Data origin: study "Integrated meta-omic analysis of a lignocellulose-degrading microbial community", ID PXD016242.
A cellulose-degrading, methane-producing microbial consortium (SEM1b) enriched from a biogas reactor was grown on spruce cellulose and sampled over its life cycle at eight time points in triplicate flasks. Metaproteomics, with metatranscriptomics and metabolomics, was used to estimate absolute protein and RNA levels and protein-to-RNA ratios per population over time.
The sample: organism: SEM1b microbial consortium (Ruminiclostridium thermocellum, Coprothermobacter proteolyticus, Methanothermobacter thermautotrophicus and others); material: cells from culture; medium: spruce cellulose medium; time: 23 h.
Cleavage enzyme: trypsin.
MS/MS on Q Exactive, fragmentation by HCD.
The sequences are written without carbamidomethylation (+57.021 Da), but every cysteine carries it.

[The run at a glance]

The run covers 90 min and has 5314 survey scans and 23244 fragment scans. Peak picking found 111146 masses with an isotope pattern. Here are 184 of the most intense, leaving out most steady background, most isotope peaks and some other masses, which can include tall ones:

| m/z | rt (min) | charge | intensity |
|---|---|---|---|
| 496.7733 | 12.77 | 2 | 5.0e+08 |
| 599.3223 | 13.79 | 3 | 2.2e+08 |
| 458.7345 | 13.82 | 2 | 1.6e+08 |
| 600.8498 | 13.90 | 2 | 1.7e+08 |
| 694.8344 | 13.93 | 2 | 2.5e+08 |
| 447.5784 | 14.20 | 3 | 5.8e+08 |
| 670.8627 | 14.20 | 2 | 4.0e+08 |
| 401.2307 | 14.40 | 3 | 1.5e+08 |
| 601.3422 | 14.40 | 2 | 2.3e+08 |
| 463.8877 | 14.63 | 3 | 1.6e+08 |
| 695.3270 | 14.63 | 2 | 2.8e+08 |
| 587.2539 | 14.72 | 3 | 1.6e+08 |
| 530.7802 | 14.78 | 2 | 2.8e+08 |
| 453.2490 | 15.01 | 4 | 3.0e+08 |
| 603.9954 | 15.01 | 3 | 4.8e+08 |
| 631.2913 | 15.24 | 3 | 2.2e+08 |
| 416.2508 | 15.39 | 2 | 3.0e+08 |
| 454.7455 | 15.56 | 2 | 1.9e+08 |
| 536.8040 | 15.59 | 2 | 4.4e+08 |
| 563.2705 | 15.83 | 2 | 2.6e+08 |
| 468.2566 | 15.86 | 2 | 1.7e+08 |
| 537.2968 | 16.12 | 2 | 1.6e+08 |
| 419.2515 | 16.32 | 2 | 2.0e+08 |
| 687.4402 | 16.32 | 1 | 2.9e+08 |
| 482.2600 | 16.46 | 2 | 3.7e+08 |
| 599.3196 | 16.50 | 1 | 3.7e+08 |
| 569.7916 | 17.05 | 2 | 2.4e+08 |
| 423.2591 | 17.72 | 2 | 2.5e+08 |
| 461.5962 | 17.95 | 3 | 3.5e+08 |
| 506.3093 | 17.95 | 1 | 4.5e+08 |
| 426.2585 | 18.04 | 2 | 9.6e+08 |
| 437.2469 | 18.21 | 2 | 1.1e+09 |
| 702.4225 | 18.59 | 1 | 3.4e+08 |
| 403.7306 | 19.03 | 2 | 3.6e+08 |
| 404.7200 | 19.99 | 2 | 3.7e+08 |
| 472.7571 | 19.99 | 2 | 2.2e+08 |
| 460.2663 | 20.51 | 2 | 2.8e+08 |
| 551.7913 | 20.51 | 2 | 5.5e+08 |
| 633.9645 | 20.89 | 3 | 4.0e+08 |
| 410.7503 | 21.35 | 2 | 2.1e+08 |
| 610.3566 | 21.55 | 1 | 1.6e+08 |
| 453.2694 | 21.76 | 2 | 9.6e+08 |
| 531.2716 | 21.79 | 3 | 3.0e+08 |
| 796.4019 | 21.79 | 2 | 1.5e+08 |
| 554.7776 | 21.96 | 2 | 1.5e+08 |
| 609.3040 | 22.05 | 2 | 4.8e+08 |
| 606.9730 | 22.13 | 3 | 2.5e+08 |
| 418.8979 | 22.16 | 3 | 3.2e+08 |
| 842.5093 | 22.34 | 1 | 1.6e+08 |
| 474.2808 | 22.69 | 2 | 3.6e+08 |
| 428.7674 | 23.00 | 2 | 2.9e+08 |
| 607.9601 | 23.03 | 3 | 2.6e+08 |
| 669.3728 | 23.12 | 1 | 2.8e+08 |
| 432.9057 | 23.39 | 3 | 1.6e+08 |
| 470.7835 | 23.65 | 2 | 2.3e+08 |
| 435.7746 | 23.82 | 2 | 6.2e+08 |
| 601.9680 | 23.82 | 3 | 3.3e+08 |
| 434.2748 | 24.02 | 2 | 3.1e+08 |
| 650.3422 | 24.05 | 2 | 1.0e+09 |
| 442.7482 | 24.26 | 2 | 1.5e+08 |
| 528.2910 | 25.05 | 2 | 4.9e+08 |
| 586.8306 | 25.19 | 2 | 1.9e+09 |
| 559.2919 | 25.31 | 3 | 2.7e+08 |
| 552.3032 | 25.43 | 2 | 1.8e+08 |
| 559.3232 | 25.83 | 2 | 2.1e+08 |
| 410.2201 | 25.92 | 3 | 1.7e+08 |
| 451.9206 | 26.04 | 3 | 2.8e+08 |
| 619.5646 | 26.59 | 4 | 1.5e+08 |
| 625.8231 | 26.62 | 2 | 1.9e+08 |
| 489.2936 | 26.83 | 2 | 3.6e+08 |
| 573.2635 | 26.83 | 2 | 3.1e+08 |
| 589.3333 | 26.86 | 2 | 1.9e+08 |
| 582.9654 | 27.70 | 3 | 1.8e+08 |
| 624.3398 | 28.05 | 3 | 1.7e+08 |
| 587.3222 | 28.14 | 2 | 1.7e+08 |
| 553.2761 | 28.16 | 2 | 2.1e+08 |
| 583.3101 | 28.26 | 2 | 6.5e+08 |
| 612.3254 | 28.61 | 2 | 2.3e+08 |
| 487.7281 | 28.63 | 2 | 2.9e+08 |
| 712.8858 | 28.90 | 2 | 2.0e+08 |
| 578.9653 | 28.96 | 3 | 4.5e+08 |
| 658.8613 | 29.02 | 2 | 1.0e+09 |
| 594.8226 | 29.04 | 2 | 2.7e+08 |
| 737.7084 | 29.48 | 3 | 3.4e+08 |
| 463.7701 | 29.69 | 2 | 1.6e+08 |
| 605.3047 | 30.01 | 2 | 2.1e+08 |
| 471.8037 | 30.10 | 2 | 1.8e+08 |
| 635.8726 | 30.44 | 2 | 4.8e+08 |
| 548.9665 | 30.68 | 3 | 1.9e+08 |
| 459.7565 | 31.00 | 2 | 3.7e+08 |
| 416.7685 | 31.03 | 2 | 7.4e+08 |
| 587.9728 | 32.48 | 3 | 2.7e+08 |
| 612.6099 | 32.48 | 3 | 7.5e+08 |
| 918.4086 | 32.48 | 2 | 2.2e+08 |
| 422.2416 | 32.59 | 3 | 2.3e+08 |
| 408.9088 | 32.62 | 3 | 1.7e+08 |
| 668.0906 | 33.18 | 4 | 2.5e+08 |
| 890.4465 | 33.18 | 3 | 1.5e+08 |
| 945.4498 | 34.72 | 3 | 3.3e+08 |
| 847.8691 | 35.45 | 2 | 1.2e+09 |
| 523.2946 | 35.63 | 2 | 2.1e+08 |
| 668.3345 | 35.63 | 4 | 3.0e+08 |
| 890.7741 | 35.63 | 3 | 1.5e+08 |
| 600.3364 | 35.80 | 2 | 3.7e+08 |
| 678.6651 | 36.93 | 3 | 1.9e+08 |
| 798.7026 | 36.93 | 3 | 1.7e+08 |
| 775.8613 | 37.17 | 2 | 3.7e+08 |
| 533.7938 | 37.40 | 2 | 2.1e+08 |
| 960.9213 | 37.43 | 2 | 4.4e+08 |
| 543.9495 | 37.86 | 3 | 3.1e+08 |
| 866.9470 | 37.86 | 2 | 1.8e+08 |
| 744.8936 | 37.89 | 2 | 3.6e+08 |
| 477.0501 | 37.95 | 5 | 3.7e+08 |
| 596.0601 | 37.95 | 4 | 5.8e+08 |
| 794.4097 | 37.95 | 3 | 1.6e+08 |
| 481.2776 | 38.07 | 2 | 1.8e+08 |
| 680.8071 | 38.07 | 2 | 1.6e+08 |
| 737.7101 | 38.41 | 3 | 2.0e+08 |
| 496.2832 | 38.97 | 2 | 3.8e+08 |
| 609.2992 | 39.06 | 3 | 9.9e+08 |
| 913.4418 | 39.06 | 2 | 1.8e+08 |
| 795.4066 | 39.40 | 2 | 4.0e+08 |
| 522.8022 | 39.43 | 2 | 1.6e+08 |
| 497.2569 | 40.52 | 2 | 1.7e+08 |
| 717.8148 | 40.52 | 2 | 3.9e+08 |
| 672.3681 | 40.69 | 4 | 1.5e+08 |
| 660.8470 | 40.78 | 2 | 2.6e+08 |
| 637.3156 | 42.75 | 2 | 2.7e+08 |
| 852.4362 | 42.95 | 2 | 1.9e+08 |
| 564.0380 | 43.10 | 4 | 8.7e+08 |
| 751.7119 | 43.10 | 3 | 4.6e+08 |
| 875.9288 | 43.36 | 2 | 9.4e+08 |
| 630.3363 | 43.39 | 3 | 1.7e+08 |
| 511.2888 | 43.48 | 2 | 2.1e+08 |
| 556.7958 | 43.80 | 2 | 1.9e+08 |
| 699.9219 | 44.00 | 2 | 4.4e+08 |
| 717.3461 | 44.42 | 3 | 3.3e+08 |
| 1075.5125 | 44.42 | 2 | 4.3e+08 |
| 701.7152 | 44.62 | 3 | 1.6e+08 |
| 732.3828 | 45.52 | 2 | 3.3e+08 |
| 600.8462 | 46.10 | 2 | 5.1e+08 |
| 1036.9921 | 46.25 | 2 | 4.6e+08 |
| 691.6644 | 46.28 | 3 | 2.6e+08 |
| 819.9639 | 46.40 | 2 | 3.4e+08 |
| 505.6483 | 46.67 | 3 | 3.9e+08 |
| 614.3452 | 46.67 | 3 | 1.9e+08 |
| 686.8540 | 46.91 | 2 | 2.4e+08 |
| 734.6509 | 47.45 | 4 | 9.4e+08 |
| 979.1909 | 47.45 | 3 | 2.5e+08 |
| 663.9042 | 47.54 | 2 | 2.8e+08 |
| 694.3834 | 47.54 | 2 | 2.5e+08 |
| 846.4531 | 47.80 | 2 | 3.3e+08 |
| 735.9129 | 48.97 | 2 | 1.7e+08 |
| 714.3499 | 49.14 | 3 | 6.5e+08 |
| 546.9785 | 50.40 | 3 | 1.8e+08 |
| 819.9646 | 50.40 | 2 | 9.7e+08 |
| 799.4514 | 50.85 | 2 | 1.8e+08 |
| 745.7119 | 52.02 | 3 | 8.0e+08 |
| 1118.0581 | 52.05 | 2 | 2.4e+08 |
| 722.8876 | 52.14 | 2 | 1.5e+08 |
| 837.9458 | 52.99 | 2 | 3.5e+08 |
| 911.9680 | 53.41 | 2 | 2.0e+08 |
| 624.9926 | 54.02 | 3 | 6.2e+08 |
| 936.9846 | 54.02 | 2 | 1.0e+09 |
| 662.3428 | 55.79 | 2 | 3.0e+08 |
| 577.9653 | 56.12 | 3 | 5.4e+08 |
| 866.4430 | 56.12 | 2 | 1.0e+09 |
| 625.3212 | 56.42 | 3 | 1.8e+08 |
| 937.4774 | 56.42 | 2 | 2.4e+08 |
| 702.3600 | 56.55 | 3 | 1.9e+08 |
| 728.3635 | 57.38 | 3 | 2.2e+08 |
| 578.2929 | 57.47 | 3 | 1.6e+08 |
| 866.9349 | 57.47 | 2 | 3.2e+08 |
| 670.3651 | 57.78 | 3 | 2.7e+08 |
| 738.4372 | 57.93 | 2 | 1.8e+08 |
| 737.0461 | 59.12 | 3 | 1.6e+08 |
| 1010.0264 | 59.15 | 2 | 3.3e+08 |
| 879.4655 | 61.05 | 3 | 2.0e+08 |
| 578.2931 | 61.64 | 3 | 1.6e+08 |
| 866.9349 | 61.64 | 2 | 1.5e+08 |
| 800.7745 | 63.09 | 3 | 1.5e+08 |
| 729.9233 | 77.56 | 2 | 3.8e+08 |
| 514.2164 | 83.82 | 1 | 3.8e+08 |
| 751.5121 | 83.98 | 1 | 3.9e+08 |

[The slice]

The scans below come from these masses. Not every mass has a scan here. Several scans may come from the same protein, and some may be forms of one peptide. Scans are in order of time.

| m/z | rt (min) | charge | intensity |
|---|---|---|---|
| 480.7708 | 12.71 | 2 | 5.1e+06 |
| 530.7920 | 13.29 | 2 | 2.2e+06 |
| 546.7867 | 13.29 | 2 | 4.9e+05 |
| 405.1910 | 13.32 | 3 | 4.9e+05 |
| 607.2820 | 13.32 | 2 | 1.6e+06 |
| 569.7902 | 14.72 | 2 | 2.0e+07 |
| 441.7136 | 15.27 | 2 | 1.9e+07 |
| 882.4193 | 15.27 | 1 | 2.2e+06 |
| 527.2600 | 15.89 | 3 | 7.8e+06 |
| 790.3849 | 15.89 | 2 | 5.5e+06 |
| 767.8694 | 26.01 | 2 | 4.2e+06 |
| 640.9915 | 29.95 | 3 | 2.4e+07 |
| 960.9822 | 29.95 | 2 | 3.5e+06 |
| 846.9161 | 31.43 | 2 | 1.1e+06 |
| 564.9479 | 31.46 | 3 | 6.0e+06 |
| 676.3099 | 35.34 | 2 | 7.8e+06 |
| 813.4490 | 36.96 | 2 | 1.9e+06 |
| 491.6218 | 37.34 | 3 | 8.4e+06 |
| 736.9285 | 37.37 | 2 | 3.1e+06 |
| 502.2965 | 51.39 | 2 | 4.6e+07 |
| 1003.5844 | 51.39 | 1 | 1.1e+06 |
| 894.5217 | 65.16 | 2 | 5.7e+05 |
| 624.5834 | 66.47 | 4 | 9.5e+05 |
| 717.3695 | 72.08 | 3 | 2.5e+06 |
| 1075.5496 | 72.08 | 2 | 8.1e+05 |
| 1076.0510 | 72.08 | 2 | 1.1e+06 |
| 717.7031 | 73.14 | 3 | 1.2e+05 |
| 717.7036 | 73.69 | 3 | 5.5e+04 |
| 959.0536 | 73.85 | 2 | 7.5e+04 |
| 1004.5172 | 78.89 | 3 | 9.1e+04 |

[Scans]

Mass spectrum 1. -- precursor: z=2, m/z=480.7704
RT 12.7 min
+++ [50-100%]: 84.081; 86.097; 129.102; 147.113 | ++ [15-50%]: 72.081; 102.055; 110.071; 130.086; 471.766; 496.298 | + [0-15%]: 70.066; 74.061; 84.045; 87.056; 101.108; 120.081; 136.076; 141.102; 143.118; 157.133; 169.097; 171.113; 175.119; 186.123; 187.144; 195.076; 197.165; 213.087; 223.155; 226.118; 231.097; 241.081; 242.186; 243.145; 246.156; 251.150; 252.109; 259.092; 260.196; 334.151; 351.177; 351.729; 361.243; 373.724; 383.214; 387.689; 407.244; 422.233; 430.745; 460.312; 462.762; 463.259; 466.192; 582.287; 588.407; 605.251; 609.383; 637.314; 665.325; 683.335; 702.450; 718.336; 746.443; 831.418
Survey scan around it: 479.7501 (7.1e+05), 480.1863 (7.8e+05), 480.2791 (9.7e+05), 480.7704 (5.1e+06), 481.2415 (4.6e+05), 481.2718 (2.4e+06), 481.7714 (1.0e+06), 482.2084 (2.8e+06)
Best match: EENKVTLK
Estimated probability: 0.95
Protein: YvlB/LiaX N-terminal domain-containing protein (Cthe_2130, A3DHA6, Acetivibrio thermocellus)
Peak identities:
  72.081 immonium V
  74.061 immonium T
  84.045 immonium E-H2O
  84.081 immonium K-NH3
  86.097 immonium L/I
  87.056 immonium N
  101.108 immonium K
  102.055 a1
  129.102 y1-H2O
  130.086 y1-NH3
  147.113 y1
  231.097 a2
  241.081 b2-H2O
  242.186 y2-H2O
  259.092 b2
  260.196 y2
  351.177 b6 2+
  351.729 y6 2+
  361.243 y3
  407.244 y7-H2O 2+
  460.312 y4
  471.766 precursor-H2O 2+
  582.287 b5-H2O
  588.407 y5
  683.335 b6-H2O
  702.450 y6

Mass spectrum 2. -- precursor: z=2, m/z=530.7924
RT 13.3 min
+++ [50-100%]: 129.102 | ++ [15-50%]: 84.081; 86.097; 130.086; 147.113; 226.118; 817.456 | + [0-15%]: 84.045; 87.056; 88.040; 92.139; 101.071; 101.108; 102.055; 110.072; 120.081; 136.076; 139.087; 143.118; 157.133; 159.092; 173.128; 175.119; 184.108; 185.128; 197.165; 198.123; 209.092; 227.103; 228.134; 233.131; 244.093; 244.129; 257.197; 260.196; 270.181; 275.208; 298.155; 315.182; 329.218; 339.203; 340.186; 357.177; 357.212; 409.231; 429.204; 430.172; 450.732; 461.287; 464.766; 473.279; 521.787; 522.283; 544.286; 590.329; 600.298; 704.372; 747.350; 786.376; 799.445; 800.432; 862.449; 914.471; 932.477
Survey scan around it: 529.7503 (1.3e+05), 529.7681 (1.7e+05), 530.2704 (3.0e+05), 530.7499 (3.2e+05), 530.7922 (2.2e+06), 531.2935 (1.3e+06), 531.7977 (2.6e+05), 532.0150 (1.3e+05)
Best match: DKLNEWKK
Estimated probability: 0.99
Protein: YvlB/LiaX N-terminal domain-containing protein (Cthe_2130, A3DHA6, Acetivibrio thermocellus)
Peak identities:
  84.045 immonium E-H2O
  84.081 immonium K-NH3
  86.097 immonium L/I
  87.056 immonium N
  88.040 a1
  101.108 immonium K
  102.055 immonium E
  129.102 y1-H2O
  130.086 y1-NH3
  147.113 y1
  159.092 immonium W
  226.118 b2-H2O
  227.103 b2-NH3
  228.134 internal-LN
  244.093 internal-NE
  244.129 b2
  257.197 y2-H2O
  275.208 y2
  315.182 internal-WK
  329.218 a3
  339.203 b3-H2O
  340.186 b3-NH3
  357.177 internal-LNE
  357.212 b3
  409.231 y6 2+
  430.172 internal-NEW
  461.287 y3
  464.766 y7-NH3 2+
  473.279 y7 2+
  521.787 precursor-H2O 2+
  522.283 precursor-NH3 2+
  590.329 y4
  600.298 b5
  704.372 y5
  786.376 b6
  799.445 y6-H2O
  800.432 y6-NH3
  817.456 y6
  914.471 b7

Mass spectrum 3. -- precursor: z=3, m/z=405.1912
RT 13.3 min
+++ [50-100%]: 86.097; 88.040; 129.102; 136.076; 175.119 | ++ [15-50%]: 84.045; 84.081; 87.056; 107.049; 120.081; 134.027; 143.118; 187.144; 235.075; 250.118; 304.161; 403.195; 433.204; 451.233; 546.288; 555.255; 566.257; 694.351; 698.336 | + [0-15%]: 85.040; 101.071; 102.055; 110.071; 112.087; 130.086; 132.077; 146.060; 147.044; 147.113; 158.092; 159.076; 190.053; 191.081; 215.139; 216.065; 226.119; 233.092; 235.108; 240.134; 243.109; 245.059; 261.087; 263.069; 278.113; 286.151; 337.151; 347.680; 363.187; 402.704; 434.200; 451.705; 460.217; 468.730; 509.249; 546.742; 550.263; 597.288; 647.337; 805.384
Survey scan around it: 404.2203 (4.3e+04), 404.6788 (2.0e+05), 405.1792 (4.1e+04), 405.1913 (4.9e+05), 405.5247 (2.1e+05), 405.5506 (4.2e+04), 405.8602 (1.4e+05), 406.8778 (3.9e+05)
Best match: NYNQKDFER
Estimated probability: 0.99
Protein: YvlB/LiaX N-terminal domain-containing protein (Cthe_2130, A3DHA6, Acetivibrio thermocellus)
Peak identities:
  84.045 immonium E-H2O
  84.081 immonium K-NH3
  87.056 a1
  88.040 immonium D
  101.071 immonium Q
  102.055 immonium E
  112.087 immonium R-NH3
  120.081 immonium F
  136.076 immonium Y
  158.092 y1-NH3
  175.119 y1
  226.119 y3 2+
  243.109 internal-NQ
  250.118 a2
  261.087 b2-NH3
  278.113 b2
  286.151 y2-H2O
  304.161 y2
  347.680 y5 2+
  402.704 y6-H2O 2+
  403.195 y6-NH3 2+
  434.200 y3-NH3
  451.233 y3
  460.217 y7-NH3 2+
  468.730 y7 2+
  550.263 y8 2+
  566.257 y4
  694.351 y5
  805.384 y6-NH3

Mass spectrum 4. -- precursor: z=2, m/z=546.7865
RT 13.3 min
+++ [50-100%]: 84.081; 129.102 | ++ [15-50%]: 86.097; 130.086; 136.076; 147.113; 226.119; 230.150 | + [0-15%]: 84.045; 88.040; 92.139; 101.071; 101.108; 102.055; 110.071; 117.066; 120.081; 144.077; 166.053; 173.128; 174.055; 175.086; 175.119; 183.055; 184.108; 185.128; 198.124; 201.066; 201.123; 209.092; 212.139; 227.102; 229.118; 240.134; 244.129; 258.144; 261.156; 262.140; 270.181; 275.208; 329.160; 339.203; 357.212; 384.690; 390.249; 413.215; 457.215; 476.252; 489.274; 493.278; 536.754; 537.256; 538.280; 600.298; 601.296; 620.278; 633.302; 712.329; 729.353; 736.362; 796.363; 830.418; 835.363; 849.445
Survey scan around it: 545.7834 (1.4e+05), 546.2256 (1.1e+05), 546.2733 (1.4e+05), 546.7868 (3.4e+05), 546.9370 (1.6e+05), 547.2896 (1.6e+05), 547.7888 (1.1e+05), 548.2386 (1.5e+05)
Relative to scan 2, the neutral mass is about 31.99 Da heavier. The peaks in common include scan 2's b2, b3, b5, y1 and y2. Shifted by that mass, divided by the ion's charge: that scan's y3 to 493.278, y5 to 736.362, y6 to 849.445, y7 2+ to 489.274.
Best match: DKLNEW(+31.99)KK
Estimated probability: 0.90
Protein: YvlB/LiaX N-terminal domain-containing protein (Cthe_2130, A3DHA6, Acetivibrio thermocellus)
Peak identities:
  84.045 immonium E-H2O
  84.081 immonium K-NH3
  86.097 immonium L/I
  88.040 a1
  101.108 immonium K
  102.055 immonium E
  129.102 y1-H2O
  130.086 y1-NH3
  147.113 y1
  226.119 b2-H2O
  227.102 b2-NH3
  244.129 b2
  275.208 y2
  339.203 b3-H2O
  357.212 b3
  476.252 y3-NH3
  489.274 y7 2+
  493.278 y3
  600.298 b5
  736.362 y5
  849.445 y6

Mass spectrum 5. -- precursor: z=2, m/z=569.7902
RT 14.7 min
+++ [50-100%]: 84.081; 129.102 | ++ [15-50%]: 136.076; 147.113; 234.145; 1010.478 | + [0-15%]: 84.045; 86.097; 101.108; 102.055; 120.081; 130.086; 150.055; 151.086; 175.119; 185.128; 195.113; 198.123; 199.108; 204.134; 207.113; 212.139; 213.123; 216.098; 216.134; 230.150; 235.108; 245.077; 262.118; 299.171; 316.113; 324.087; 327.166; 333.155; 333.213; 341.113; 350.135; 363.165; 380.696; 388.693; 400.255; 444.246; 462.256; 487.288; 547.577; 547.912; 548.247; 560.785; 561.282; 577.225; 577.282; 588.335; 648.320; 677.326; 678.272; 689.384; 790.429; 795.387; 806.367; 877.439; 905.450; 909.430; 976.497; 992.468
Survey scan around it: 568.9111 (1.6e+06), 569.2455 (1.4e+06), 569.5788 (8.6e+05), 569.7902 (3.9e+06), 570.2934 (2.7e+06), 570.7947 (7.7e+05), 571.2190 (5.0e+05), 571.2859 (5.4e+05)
Best match: KTNFADEVSK
Estimated probability: 0.99
Protein: YvlB/LiaX N-terminal domain-containing protein (Cthe_2130, A3DHA6, Acetivibrio thermocellus)
Peak identities:
  84.045 immonium E-H2O
  84.081 immonium K-NH3
  101.108 a1
  102.055 immonium E
  120.081 immonium F
  129.102 y1-H2O
  130.086 y1-NH3
  147.113 y1
  212.139 b2-H2O
  213.123 b2-NH3
  216.134 y2-H2O
  230.150 b2
  234.145 y2
  316.113 internal-ADE
  327.166 b3-NH3
  333.155 internal-NFA
  333.213 y3
  363.165 internal-TNF
  444.246 y4-H2O
  462.256 y4
  560.785 precursor-H2O 2+
  561.282 precursor-NH3 2+
  577.282 y5
  648.320 y6
  677.326 b6
  795.387 y7
  806.367 b7
  909.430 y8
  992.468 b9
  1010.478 y9

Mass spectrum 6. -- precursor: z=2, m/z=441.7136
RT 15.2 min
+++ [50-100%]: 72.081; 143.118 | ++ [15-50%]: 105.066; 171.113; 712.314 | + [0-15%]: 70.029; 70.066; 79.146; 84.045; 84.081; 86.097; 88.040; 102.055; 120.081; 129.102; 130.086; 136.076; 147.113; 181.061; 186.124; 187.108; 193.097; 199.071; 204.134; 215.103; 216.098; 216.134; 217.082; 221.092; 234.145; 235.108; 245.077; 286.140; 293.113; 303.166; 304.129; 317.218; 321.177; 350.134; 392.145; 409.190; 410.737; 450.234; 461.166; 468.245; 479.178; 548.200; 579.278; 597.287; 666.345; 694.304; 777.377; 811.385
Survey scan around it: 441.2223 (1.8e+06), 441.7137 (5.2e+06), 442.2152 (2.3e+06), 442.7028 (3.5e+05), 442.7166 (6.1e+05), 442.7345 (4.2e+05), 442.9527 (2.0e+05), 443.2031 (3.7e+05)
Best match: AVDEFSSK
Estimated probability: 0.99
Protein: YvlB/LiaX N-terminal domain-containing protein (Cthe_2130, A3DHA6, Acetivibrio thermocellus)
Peak identities:
  72.081 immonium V
  84.045 immonium E-H2O
  84.081 immonium K-NH3
  88.040 immonium D
  102.055 immonium E
  120.081 immonium F
  129.102 y1-H2O
  130.086 y1-NH3
  143.118 a2
  147.113 y1
  171.113 b2
  187.108 internal-VD-CO
  215.103 internal-VD
  216.134 y2-H2O
  217.082 internal-DE-CO
  234.145 y2
  235.108 internal-FS
  245.077 internal-DE
  286.140 b3
  303.166 y3-H2O
  321.177 y3
  392.145 internal-DEF
  450.234 y4-H2O
  468.245 y4
  479.178 internal-DEFS
  579.278 y5-H2O
  597.287 y5
  694.304 y6-H2O
  712.314 y6
  811.385 y7

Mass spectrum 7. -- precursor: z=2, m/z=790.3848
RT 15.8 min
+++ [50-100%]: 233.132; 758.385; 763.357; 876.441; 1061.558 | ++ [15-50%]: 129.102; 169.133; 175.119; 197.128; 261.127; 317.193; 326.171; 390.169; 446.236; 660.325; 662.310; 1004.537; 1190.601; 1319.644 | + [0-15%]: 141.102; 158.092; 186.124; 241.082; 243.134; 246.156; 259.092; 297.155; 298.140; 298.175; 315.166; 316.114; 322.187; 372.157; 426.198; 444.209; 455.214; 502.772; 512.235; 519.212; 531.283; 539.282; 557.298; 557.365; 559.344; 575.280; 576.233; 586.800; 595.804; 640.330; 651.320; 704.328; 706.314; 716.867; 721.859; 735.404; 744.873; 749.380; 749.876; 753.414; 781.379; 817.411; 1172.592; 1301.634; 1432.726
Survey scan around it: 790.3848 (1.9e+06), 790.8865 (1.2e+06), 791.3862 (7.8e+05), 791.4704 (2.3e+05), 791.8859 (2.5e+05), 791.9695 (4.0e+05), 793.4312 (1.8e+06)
Best match: M(+15.99)LEEGKITSEEAAR
Estimated probability: 0.99
Protein: YvlB/LiaX N-terminal domain-containing protein (Cthe_2130, A3DHA6, Acetivibrio thermocellus)
Peak identities:
  158.092 y1-NH3
  175.119 y1
  186.124 internal-GK
  197.128 b2-CH4SO
  233.132 a2
  241.082 internal-EE-H2O
  243.134 internal-LE
  246.156 y2
  259.092 internal-EE
  261.127 b2
  297.155 internal-EGK-H2O
  315.166 internal-EGK
  316.114 internal-EEG
  317.193 y3
  326.171 b3-CH4SO
  372.157 b3-H2O
  390.169 b3
  444.209 internal-EEGK
  446.236 y4
  455.214 b4-CH4SO
  502.772 y9 2+
  512.235 b5-CH4SO
  519.212 b4
  531.283 y10 2+
  575.280 y5
  576.233 b5
  586.800 y11-H2O 2+
  595.804 y11 2+
  640.330 b6-CH4SO
  651.320 y12-H2O 2+
  660.325 y12 2+
  662.310 y6
  704.328 b6
  716.867 y13 2+
  753.414 b7-CH4SO
  758.385 precursor-CH4SO 2+
  763.357 y7
  781.379 precursor-H2O 2+
  817.411 b7
  876.441 y8
  1004.537 y9
  1061.558 y10
  1172.592 y11-H2O
  1190.601 y11
  1301.634 y12-H2O
  1319.644 y12
  1432.726 y13

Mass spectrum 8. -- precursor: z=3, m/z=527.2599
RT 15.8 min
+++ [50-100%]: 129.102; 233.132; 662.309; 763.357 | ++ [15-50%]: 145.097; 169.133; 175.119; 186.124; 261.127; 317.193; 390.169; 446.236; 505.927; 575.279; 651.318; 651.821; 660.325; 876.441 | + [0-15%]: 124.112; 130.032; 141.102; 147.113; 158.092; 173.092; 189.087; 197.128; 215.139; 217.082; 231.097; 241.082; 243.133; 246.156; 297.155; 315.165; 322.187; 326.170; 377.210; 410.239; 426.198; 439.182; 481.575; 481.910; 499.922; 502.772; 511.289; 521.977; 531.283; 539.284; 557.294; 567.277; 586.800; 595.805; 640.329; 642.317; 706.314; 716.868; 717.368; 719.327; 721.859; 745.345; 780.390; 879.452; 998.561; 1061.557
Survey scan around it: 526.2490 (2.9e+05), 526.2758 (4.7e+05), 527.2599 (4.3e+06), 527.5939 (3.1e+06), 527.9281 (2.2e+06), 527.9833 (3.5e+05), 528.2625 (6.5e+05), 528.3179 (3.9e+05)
The same neutral mass as scan 7, in a different charge state and at about the same time. Recurring here: that scan's y7, y8, y9 2+, y10, y10 2+, y11 2+, y12 2+ and y13 2+.
Best match: M(+15.99)LEEGKITSEEAAR
Estimated probability: 0.99
Protein: YvlB/LiaX N-terminal domain-containing protein (Cthe_2130, A3DHA6, Acetivibrio thermocellus)
Peak identities:
  158.092 y1-NH3
  175.119 y1
  186.124 internal-GK
  189.087 internal-TS
  197.128 b2-CH4SO
  215.139 internal-IT
  217.082 internal-SE
  233.132 a2
  243.133 internal-LE
  246.156 y2
  261.127 b2
  297.155 internal-EGK-H2O
  315.165 internal-EGK
  317.193 y3
  326.170 b3-CH4SO
  390.169 b3
  446.236 y4
  502.772 y9 2+
  505.927 precursor-CH4SO 3+
  531.283 y10 2+
  575.279 y5
  586.800 y11-H2O 2+
  595.805 y11 2+
  640.329 b6-CH4SO
  651.318 y12-H2O 2+
  651.821 y12-H2O 2+ isotope
  660.325 y12 2+
  662.309 y6
  716.868 y13 2+
  717.368 y13 2+ isotope
  745.345 y7-H2O
  763.357 y7
  876.441 y8
  1061.557 y10

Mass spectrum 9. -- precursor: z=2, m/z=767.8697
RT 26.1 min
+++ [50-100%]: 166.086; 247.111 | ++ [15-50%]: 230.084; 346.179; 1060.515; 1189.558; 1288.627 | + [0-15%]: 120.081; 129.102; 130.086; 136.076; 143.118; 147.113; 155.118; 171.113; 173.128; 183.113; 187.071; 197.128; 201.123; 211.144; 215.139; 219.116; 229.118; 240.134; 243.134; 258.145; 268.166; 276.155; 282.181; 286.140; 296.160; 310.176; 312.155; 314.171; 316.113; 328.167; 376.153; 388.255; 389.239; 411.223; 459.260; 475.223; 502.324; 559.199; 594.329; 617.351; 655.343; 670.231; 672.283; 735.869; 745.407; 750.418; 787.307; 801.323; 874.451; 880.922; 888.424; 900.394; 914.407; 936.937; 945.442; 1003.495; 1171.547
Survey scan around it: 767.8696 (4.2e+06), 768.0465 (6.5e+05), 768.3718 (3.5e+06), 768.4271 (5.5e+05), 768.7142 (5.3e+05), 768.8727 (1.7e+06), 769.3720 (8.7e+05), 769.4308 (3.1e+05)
Best match: VM(+15.99)VEGEQ(+0.98)QDLIEK
Estimated probability: 0.95
Protein: Phosphoglucosamine mutase (glmM, F4LU02, Tepidanaerobacter acetatoxydans)
Peak identities:
  129.102 y1-H2O
  130.086 y1-NH3
  147.113 y1
  183.113 b2-CH4SO
  187.071 internal-EG
  201.123 internal-VE-CO
  215.139 internal-IE-CO
  219.116 a2
  229.118 internal-VE
  243.134 internal-IE
  247.111 b2
  258.145 y2-H2O
  276.155 y2
  282.181 b3-CH4SO
  286.140 internal-VEG
  316.113 internal-EGE
  328.167 b3-H2O
  346.179 b3
  376.153 internal-M(+15.99)VE
  389.239 y3
  411.223 b4-CH4SO
  475.223 b4
  502.324 y4
  617.351 y5
  735.869 precursor-CH4SO 2+
  745.407 y6
  874.451 y7
  1003.495 y8
  1060.515 y9
  1171.547 y10-H2O
  1189.558 y10
  1288.627 y11

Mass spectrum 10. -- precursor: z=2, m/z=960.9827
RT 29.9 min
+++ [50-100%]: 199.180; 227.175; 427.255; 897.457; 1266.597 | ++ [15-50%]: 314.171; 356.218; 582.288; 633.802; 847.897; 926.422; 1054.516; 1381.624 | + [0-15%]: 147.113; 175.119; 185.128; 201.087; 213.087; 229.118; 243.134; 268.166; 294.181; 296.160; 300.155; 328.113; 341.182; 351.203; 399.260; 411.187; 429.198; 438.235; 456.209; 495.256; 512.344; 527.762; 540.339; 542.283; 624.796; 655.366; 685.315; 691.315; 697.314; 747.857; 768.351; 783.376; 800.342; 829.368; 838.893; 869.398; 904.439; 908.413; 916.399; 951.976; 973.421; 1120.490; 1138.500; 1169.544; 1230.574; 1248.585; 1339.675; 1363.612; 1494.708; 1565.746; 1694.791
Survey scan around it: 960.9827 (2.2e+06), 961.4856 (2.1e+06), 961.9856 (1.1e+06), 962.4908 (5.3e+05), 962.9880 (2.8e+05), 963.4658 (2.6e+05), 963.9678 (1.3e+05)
Best match: LLEAIDPDKGTADSGSGFK
Estimated probability: 0.99
Protein: YvlB/LiaX N-terminal domain-containing protein (Cthe_2130, A3DHA6, Acetivibrio thermocellus)
Peak identities:
  147.113 y1
  185.128 internal-AI
  199.180 a2
  201.087 internal-EA
  213.087 internal-DP
  227.175 b2
  229.118 internal-ID
  243.134 internal-LE
  294.181 y2
  296.160 internal-LEA-H2O
  300.155 internal-AID
  314.171 internal-LEA
  328.113 internal-DPD
  341.182 internal-PDK
  351.203 y3
  356.218 b3
  399.260 a4
  427.255 b4
  429.198 internal-EAID
  438.235 y4
  456.209 internal-DPDK
  495.256 y5
  512.344 a5
  527.762 y11 2+
  540.339 b5
  582.288 y6
  624.796 y13-H2O 2+
  633.802 y13 2+
  655.366 b6
  691.315 y14 2+
  697.314 y7
  747.857 y15 2+
  768.351 y8
  783.376 y16 2+
  838.893 y17-H2O 2+
  847.897 y17 2+
  869.398 y9
  904.439 y18 2+
  908.413 y10-H2O
  926.422 y10
  951.976 precursor-H2O 2+
  1054.516 y11
  1169.544 y12
  1248.585 y13-H2O
  1266.597 y13
  1339.675 b13
  1363.612 y14-H2O
  1381.624 y14
  1494.708 y15
  1565.746 y16
  1694.791 y17

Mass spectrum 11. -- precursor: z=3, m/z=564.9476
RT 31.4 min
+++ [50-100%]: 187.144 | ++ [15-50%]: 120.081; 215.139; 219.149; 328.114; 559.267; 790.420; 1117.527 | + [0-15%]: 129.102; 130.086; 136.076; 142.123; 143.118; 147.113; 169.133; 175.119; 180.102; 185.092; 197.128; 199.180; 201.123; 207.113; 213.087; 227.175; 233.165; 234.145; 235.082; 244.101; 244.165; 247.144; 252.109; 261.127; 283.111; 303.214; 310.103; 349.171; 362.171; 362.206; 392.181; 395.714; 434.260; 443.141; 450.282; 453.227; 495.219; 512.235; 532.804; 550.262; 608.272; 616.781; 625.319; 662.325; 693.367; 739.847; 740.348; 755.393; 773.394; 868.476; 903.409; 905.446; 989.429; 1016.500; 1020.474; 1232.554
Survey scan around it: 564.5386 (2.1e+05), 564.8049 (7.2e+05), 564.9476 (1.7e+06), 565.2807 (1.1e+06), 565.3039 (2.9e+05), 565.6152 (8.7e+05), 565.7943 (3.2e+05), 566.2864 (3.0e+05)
Best match: TIFVN(+0.98)PDDPENFRK
Estimated probability: 0.99
Protein: Methionine gamma-lyase MdeA (mdeA, L7VPS5, Thermoclostridium stercorarium)
Peak identities:
  120.081 immonium F
  129.102 y1-H2O
  130.086 y1-NH3
  147.113 y1
  185.092 internal-N(+0.98)P-CO
  187.144 a2
  197.128 b2-H2O
  213.087 internal-N(+0.98)P
  215.139 b2
  219.149 internal-FV-CO
  247.144 internal-FV
  303.214 y2
  328.114 internal-N(+0.98)PD
  362.171 internal-FVN(+0.98)
  362.206 b3
  395.714 y6 2+
  443.141 internal-N(+0.98)PDD
  450.282 y3
  453.227 y7 2+
  550.262 y9-H2O 2+
  559.267 y9 2+
  608.272 y10-NH3 2+
  616.781 y10 2+
  693.367 y5
  739.847 y12 2+
  740.348 y12 2+ isotope
  773.394 y6-NH3
  790.420 y6
  903.409 b8
  905.446 y7
  1020.474 y8
  1117.527 y9
  1232.554 y10

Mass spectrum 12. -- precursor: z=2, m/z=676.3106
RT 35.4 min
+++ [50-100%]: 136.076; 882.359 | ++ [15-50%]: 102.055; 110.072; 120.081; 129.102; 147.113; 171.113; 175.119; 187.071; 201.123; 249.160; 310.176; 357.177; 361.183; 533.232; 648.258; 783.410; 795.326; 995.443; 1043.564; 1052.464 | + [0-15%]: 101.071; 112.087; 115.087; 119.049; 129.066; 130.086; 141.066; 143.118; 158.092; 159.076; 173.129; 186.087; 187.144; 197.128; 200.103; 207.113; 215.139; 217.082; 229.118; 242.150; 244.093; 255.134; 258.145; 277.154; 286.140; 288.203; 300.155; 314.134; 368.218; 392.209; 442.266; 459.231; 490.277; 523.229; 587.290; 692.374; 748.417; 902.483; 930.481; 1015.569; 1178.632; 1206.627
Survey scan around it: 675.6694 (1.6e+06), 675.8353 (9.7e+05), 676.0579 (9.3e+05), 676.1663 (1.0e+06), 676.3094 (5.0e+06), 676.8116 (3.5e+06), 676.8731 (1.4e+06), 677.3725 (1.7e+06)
Best match: unidentified

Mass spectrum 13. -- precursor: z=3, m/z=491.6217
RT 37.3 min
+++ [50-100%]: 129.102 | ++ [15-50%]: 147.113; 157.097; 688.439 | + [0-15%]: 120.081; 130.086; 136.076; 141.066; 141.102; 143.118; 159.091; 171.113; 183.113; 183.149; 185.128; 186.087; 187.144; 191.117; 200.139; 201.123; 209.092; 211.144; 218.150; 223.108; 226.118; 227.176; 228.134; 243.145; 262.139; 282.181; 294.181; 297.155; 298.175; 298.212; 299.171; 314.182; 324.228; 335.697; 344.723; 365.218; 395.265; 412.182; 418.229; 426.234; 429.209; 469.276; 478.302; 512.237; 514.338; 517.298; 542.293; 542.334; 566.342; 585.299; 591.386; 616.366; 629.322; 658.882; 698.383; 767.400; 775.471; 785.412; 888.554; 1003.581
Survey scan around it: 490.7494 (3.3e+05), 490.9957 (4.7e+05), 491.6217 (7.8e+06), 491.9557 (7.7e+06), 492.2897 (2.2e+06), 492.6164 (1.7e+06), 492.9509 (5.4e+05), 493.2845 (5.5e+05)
Best match: GVANKDLSPLLAFK
Estimated probability: 0.99
Protein: Phosphoglucosamine mutase (glmM, F4LU02, Tepidanaerobacter acetatoxydans)
Peak identities:
  120.081 immonium F
  129.102 a2
  130.086 y1-NH3
  143.118 internal-VA-CO
  147.113 y1
  157.097 b2
  171.113 internal-VA
  183.113 y3 2+
  183.149 internal-PL-CO
  185.128 internal-LA
  186.087 internal-AN
  200.139 a3
  201.123 internal-LS
  211.144 internal-PL
  227.176 internal-LL
  228.134 b3
  243.145 internal-NK
  294.181 y2
  298.175 internal-LSP
  298.212 internal-LLA
  314.182 internal-ANK
  324.228 internal-PLL
  344.723 y6 2+
  365.218 y3
  395.265 internal-PLLA
  429.209 internal-ANKD
  478.302 y4
  542.334 internal-PLLAF
  566.342 y10 2+
  585.299 b6
  591.386 y5
  658.882 y12 2+
  688.439 y6
  698.383 b7
  767.400 b8-H2O
  775.471 y7
  785.412 b8
  888.554 y8
  1003.581 y9

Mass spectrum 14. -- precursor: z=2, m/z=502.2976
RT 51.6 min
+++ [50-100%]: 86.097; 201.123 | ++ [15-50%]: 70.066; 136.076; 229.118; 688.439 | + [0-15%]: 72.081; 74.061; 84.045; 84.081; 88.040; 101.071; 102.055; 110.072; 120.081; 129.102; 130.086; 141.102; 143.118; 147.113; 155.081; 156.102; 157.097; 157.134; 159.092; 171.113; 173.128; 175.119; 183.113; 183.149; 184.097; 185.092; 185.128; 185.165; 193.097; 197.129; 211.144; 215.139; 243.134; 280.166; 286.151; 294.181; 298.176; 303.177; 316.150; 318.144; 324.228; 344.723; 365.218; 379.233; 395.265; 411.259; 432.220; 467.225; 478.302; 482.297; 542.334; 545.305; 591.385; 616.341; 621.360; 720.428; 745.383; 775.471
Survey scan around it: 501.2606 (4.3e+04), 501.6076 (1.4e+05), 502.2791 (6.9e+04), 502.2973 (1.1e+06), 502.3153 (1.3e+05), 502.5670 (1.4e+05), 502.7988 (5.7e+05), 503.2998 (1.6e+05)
Compared with scan 13, this peptide measures about 469.26 Da lighter. Shared peaks include scan 13's y1, y2, y3, y4, y5, y6, y6 2+ and y7. Moved by the same mass: scan 13's b7 to 229.118 (b2 here), b8 to 316.150 (b3 here).
Best match: DLSPLLAFK
Estimated probability: 0.99
Protein: Phosphoglucosamine mutase (glmM, F4LU02, Tepidanaerobacter acetatoxydans)
Peak identities:
  70.066 immonium P
  84.081 immonium K-NH3
  86.097 immonium L/I
  88.040 a1
  120.081 immonium F
  129.102 y1-H2O
  130.086 y1-NH3
  147.113 y1
  157.097 internal-SP-CO
  157.134 internal-LA-CO
  183.149 internal-PL-CO
  185.092 internal-SP
  185.128 internal-LA
  201.123 a2
  211.144 internal-PL
  229.118 b2
  280.166 internal-LSP-H2O
  294.181 y2
  298.176 internal-LSP
  316.150 b3
  324.228 internal-PLL
  344.723 y6 2+
  365.218 y3
  379.233 y7-H2O 2+
  395.265 internal-PLLA
  411.259 internal-LSPL
  478.302 y4
  542.334 internal-PLLAF
  591.385 y5
  621.360 b6-H2O
  688.439 y6
  775.471 y7

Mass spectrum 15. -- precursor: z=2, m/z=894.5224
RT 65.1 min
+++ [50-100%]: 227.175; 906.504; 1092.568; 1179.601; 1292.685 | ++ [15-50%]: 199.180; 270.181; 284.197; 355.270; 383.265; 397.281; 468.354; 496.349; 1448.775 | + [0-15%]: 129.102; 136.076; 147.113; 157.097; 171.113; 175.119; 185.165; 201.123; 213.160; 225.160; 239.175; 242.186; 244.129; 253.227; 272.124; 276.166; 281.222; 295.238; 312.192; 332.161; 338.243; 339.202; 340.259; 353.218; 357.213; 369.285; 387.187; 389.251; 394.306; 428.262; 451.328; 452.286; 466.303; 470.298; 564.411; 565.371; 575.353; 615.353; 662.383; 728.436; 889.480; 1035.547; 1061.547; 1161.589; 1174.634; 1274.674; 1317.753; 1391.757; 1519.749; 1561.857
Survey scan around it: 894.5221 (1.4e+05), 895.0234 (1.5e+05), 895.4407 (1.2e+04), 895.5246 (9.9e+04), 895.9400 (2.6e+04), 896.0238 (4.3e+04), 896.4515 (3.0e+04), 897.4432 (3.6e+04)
Best match: unknown

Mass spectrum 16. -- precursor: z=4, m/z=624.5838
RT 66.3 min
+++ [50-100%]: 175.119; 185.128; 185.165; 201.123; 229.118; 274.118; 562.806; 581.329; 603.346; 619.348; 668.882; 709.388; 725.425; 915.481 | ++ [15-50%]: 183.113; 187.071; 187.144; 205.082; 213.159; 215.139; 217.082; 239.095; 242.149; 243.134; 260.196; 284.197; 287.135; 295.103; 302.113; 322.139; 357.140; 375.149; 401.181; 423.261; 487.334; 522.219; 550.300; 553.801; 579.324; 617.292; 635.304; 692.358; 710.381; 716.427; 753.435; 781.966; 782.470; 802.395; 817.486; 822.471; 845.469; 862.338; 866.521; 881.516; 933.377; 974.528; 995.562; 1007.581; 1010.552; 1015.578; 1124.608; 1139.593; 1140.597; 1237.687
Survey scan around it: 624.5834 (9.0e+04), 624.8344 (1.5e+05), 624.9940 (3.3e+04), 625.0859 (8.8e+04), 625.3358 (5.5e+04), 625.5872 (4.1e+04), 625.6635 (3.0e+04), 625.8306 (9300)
Best match: unassigned

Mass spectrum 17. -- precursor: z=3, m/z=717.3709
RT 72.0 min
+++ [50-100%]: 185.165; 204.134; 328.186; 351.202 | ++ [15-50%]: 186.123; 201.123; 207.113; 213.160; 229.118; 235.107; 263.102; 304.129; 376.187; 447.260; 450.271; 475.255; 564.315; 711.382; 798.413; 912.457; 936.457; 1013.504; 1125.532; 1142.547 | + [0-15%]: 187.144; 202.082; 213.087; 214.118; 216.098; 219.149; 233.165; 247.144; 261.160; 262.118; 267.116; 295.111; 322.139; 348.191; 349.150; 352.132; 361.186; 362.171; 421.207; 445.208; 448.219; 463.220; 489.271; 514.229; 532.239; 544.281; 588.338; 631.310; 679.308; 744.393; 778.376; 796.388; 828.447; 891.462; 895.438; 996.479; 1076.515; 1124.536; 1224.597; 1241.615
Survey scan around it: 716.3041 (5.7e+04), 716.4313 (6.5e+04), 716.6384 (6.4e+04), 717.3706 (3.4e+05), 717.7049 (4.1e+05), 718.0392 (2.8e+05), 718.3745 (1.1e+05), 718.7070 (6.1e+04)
Best match: LVDFISSFVETNSFNVFGK
Estimated probability: 0.99
Protein: YvlB/LiaX N-terminal domain-containing protein (Cthe_2130, A3DHA6, Acetivibrio thermocellus)
Peak identities:
  185.165 a2
  186.123 y2-H2O
  201.123 internal-IS
  202.082 internal-NS
  204.134 y2
  207.113 internal-SF-CO
  213.160 b2
  214.118 internal-NV
  216.098 internal-TN
  219.149 internal-FV-CO
  229.118 internal-VE
  233.165 internal-FI-CO
  235.107 internal-SF
  247.144 internal-FV
  261.160 internal-FI
  262.118 internal-FN
  263.102 internal-DF
  304.129 internal-SSF-H2O
  322.139 internal-SSF
  328.186 b3
  348.191 internal-FIS
  349.150 internal-NSF
  351.202 y3
  361.186 internal-FNV
  362.171 internal-VDF
  376.187 internal-DFI
  421.207 internal-SSFV
  447.260 a4
  448.219 y8-NH3 2+
  450.271 y4
  463.220 internal-DFIS
  475.255 b4
  564.315 y5
  588.338 b5
  711.382 y6
  744.393 b7-H2O
  798.413 y7
  891.462 b8-H2O
  895.438 y8-NH3
  912.457 y8
  996.479 y9-NH3
  1013.504 y9
  1124.536 y10-H2O
  1142.547 y10
  1224.597 y11-NH3
  1241.615 y11

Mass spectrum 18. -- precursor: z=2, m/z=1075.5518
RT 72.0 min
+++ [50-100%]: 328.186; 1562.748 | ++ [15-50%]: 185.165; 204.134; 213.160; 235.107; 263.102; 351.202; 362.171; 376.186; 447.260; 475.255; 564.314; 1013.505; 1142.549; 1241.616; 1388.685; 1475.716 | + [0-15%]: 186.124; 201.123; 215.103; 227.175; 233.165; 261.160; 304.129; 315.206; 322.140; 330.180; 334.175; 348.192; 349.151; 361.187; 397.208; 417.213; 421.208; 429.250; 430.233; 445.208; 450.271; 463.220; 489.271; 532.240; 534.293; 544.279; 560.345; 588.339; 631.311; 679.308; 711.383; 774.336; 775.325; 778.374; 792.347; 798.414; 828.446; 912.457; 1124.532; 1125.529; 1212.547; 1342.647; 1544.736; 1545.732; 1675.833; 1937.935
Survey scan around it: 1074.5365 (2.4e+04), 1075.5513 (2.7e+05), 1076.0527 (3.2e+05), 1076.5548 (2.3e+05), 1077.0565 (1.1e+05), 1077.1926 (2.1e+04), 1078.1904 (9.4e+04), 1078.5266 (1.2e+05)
The same neutral mass as scan 17, in a different charge state and at about the same time. The peaks in common include that scan's y4, y5, y6, y7, y8, y9, y10 and y11.
Best match: LVDFISSFVETNSFNVFGK
Estimated probability: 0.99
Protein: YvlB/LiaX N-terminal domain-containing protein (Cthe_2130, A3DHA6, Acetivibrio thermocellus)
Peak identities:
  185.165 a2
  186.124 y2-H2O
  201.123 internal-IS
  204.134 y2
  213.160 b2
  215.103 internal-VD
  233.165 internal-FI-CO
  235.107 internal-SF
  261.160 internal-FI
  263.102 internal-DF
  304.129 internal-SSF-H2O
  322.140 internal-SSF
  328.186 b3
  330.180 internal-FIS-H2O
  334.175 y3-NH3
  348.192 internal-FIS
  349.151 internal-NSF
  351.202 y3
  361.187 internal-FNV
  362.171 internal-VDF
  376.186 internal-DFI
  421.208 internal-SSFV
  447.260 a4
  450.271 y4
  463.220 internal-DFIS
  475.255 b4
  560.345 a5
  564.314 y5
  588.339 b5
  711.383 y6
  798.414 y7
  912.457 y8
  1013.505 y9
  1124.532 y10-H2O
  1125.529 y10-NH3
  1142.549 y10
  1241.616 y11
  1388.685 y12
  1475.716 y13
  1544.736 y14-H2O
  1545.732 y14-NH3
  1562.748 y14
  1675.833 y15
  1937.935 y17

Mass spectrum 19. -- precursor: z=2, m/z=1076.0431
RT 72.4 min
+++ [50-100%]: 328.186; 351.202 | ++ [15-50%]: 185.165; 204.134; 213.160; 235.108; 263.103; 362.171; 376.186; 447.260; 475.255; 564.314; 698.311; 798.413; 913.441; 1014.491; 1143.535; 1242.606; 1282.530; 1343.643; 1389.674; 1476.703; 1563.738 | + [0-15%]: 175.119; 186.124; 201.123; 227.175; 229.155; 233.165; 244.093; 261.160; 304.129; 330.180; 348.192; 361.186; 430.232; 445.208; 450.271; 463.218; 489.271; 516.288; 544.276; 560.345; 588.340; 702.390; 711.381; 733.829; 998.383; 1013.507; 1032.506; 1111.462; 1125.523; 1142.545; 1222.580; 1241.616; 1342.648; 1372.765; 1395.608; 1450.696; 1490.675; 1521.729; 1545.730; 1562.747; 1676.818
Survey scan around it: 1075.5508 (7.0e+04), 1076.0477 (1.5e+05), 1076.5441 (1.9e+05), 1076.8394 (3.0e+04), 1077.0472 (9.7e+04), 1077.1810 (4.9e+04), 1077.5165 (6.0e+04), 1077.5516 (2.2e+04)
Relative to scan 17, the neutral mass is about 0.98 Da heavier. Shared peaks include that scan's b4, b5, y2, y3, y4, y5, y6 and y7. Shifted by that mass: that scan's y8 to 913.441, y9 to 1014.491, y10 to 1143.535, y11 to 1242.606.
Best match: LVDFISSFVETN(+0.98)SFNVFGK
Estimated probability: 0.99
Protein: YvlB/LiaX N-terminal domain-containing protein (Cthe_2130, A3DHA6, Acetivibrio thermocellus)
Peak identities:
  185.165 a2
  186.124 y2-H2O
  201.123 internal-IS
  204.134 y2
  213.160 b2
  233.165 internal-FI-CO
  235.108 internal-SF
  261.160 internal-FI
  263.103 internal-DF
  328.186 b3
  330.180 internal-FIS-H2O
  348.192 internal-FIS
  351.202 y3
  361.186 internal-FNV
  362.171 internal-VDF
  376.186 internal-DFI
  447.260 a4
  450.271 y4
  463.218 internal-DFIS
  475.255 b4
  560.345 a5
  564.314 y5
  588.340 b5
  711.381 y6
  798.413 y7
  913.441 y8
  1014.491 y9
  1125.523 y10-H2O
  1143.535 y10
  1242.606 y11
  1389.674 y12
  1476.703 y13
  1545.730 y14-H2O
  1563.738 y14
  1676.818 y15

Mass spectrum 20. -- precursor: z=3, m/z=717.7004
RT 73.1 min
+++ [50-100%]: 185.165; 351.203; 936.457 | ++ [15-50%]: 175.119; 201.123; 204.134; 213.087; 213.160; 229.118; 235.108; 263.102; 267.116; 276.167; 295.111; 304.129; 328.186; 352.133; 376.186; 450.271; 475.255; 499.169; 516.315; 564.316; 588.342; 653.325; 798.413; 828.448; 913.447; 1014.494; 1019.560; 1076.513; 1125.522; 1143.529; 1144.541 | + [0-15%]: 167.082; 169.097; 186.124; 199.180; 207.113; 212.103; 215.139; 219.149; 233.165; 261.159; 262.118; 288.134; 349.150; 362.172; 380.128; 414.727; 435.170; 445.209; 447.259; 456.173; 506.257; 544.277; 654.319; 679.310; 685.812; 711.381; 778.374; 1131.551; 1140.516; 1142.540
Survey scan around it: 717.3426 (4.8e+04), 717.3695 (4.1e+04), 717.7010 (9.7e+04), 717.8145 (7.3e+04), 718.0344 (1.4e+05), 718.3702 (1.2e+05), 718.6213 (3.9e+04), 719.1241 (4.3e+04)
Same neutral mass as scan 19, at another charge. Recurring here: scan 19's y3, y4, y5, y6, y7, y8, y9 and y10.
Best match: LVDFISSFVETN(+0.98)SFNVFGK
Estimated probability: 0.90
Protein: YvlB/LiaX N-terminal domain-containing protein (Cthe_2130, A3DHA6, Acetivibrio thermocellus)
Peak identities:
  185.165 a2
  186.124 y2-H2O
  204.134 y2
  213.160 b2
  328.186 b3
  349.150 internal-SFN
  351.203 y3
  362.172 internal-VDF
  376.186 internal-DFI
  447.259 a4
  450.271 y4
  475.255 b4
  564.316 y5
  588.342 b5
  711.381 y6
  798.413 y7
  913.447 y8
  1014.494 y9
  1125.522 y10-H2O
  1143.529 y10
  1144.541 y10 isotope

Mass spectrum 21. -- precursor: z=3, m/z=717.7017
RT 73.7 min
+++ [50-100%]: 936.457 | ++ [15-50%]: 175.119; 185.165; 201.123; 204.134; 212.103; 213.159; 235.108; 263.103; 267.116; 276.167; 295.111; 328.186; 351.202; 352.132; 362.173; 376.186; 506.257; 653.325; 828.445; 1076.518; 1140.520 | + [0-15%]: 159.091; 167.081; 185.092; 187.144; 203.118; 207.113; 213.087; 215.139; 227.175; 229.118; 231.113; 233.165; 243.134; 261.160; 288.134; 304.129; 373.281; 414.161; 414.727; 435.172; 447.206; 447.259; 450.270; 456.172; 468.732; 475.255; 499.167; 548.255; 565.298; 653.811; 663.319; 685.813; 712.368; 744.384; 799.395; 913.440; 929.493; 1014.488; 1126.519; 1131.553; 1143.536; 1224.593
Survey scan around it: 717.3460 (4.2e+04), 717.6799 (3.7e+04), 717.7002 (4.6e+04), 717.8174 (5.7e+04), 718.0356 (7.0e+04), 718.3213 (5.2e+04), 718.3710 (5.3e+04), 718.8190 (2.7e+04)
The same precursor as scan 20. A modification may sit on another residue here, which would move the fragments between the two sites. Shared peaks include scan 20's b3, b4, y2, y3, y4, y8, y9 and y10.
Best match: LVDFISSFVETNSFN(+0.98)VFGK
Estimated probability: 0.90
Protein: YvlB/LiaX N-terminal domain-containing protein (Cthe_2130, A3DHA6, Acetivibrio thermocellus)
Peak identities:
  185.165 a2
  204.134 y2
  213.159 b2
  328.186 b3
  351.202 y3
  362.173 internal-VDF
  376.186 internal-DFI
  447.259 a4
  450.270 y4
  475.255 b4
  565.298 y5
  712.368 y6
  799.395 y7
  913.440 y8
  1014.488 y9
  1143.536 y10
  1224.593 y11-H2O

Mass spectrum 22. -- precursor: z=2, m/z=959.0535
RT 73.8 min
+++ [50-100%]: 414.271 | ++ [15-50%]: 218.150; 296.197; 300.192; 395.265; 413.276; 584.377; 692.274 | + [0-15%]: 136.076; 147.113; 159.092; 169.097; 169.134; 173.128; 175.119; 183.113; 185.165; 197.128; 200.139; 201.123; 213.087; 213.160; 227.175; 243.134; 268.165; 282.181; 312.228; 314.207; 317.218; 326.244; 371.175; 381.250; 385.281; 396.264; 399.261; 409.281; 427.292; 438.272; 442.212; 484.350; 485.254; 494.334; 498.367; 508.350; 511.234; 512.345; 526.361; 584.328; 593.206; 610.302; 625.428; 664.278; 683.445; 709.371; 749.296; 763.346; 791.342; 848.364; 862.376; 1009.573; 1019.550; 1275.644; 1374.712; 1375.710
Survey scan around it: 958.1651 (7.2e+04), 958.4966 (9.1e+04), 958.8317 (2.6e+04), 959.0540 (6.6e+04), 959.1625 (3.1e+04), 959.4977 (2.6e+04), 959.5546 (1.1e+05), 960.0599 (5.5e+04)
Best match: unassigned

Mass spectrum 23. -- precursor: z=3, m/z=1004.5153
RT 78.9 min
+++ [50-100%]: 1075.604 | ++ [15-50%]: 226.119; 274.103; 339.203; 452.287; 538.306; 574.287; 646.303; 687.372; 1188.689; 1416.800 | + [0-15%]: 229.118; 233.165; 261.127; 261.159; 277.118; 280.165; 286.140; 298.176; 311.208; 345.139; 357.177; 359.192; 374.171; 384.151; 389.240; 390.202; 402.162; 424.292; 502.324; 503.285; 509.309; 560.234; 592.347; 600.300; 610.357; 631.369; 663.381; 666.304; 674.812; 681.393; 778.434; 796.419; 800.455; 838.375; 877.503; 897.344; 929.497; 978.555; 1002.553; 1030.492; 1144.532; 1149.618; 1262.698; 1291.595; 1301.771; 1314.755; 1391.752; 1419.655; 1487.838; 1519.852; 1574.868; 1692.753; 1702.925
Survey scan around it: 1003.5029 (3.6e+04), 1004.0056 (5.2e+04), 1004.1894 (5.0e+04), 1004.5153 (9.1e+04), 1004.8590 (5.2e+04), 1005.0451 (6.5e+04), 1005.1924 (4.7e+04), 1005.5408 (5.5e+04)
Best match: no reliable match

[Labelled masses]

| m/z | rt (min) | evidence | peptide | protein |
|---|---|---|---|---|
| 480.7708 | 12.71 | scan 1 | EENKVTLK | YvlB/LiaX N-terminal domain-containing protein (A3DHA6) |
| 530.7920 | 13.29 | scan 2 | DKLNEWKK | YvlB/LiaX N-terminal domain-containing protein (A3DHA6) |
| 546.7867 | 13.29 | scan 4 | DKLNEW(+31.99)KK | YvlB/LiaX N-terminal domain-containing protein (A3DHA6) |
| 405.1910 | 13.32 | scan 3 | NYNQKDFER | YvlB/LiaX N-terminal domain-containing protein (A3DHA6) |
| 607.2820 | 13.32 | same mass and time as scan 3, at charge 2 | NYNQKDFER | YvlB/LiaX N-terminal domain-containing protein (A3DHA6) |
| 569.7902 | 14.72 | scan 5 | KTNFADEVSK | YvlB/LiaX N-terminal domain-containing protein (A3DHA6) |
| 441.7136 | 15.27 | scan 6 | AVDEFSSK | YvlB/LiaX N-terminal domain-containing protein (A3DHA6) |
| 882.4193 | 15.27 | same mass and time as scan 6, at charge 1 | AVDEFSSK | YvlB/LiaX N-terminal domain-containing protein (A3DHA6) |
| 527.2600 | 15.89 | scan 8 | M(+15.99)LEEGKITSEEAAR | YvlB/LiaX N-terminal domain-containing protein (A3DHA6) |
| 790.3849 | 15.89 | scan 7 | M(+15.99)LEEGKITSEEAAR | YvlB/LiaX N-terminal domain-containing protein (A3DHA6) |
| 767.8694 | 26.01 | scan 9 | VM(+15.99)VEGEQ(+0.98)QDLIEK | glmM |
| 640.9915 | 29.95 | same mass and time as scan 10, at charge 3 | LLEAIDPDKGTADSGSGFK | YvlB/LiaX N-terminal domain-containing protein (A3DHA6) |
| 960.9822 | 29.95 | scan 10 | LLEAIDPDKGTADSGSGFK | YvlB/LiaX N-terminal domain-containing protein (A3DHA6) |
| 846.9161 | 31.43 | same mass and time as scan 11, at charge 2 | TIFVN(+0.98)PDDPENFRK | mdeA |
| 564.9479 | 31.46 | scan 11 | TIFVN(+0.98)PDDPENFRK | mdeA |
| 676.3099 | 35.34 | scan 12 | unassigned | - |
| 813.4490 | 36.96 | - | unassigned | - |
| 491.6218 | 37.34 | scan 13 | GVANKDLSPLLAFK | glmM |
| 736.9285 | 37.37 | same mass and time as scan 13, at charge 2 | GVANKDLSPLLAFK | glmM |
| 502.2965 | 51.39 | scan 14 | DLSPLLAFK | glmM |
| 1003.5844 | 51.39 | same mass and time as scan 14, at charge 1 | DLSPLLAFK | glmM |
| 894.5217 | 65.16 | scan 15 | unassigned | - |
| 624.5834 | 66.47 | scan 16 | unassigned | - |
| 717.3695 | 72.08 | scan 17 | LVDFISSFVETNSFNVFGK | YvlB/LiaX N-terminal domain-containing protein (A3DHA6) |
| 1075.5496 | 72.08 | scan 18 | LVDFISSFVETNSFNVFGK | YvlB/LiaX N-terminal domain-containing protein (A3DHA6) |
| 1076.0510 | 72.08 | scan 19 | LVDFISSFVETN(+0.98)SFNVFGK | YvlB/LiaX N-terminal domain-containing protein (A3DHA6) |
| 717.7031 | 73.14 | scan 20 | LVDFISSFVETN(+0.98)SFNVFGK | YvlB/LiaX N-terminal domain-containing protein (A3DHA6) |
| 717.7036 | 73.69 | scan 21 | LVDFISSFVETNSFN(+0.98)VFGK | YvlB/LiaX N-terminal domain-containing protein (A3DHA6) |
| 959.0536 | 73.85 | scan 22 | unassigned | - |
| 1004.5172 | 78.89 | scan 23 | unassigned | - |

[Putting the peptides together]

- Scans 1, 2, 3, 4, 5, 6, 7, 8, 10, 17, 18, 19, 20 and 21: 8 peptides of YvlB/LiaX N-terminal domain-containing protein (Cthe_2130, A3DHA6, Acetivibrio thermocellus). These scans cover residues 43-75, 80-89, 92-99, 104-120, 139-157 and 217-224 of its 430 residues.
- Scans 9, 13 and 14: 3 peptides of Phosphoglucosamine mutase (glmM, F4LU02, Tepidanaerobacter acetatoxydans). These scans cover residues 13-26 and 422-434 of its 448 residues.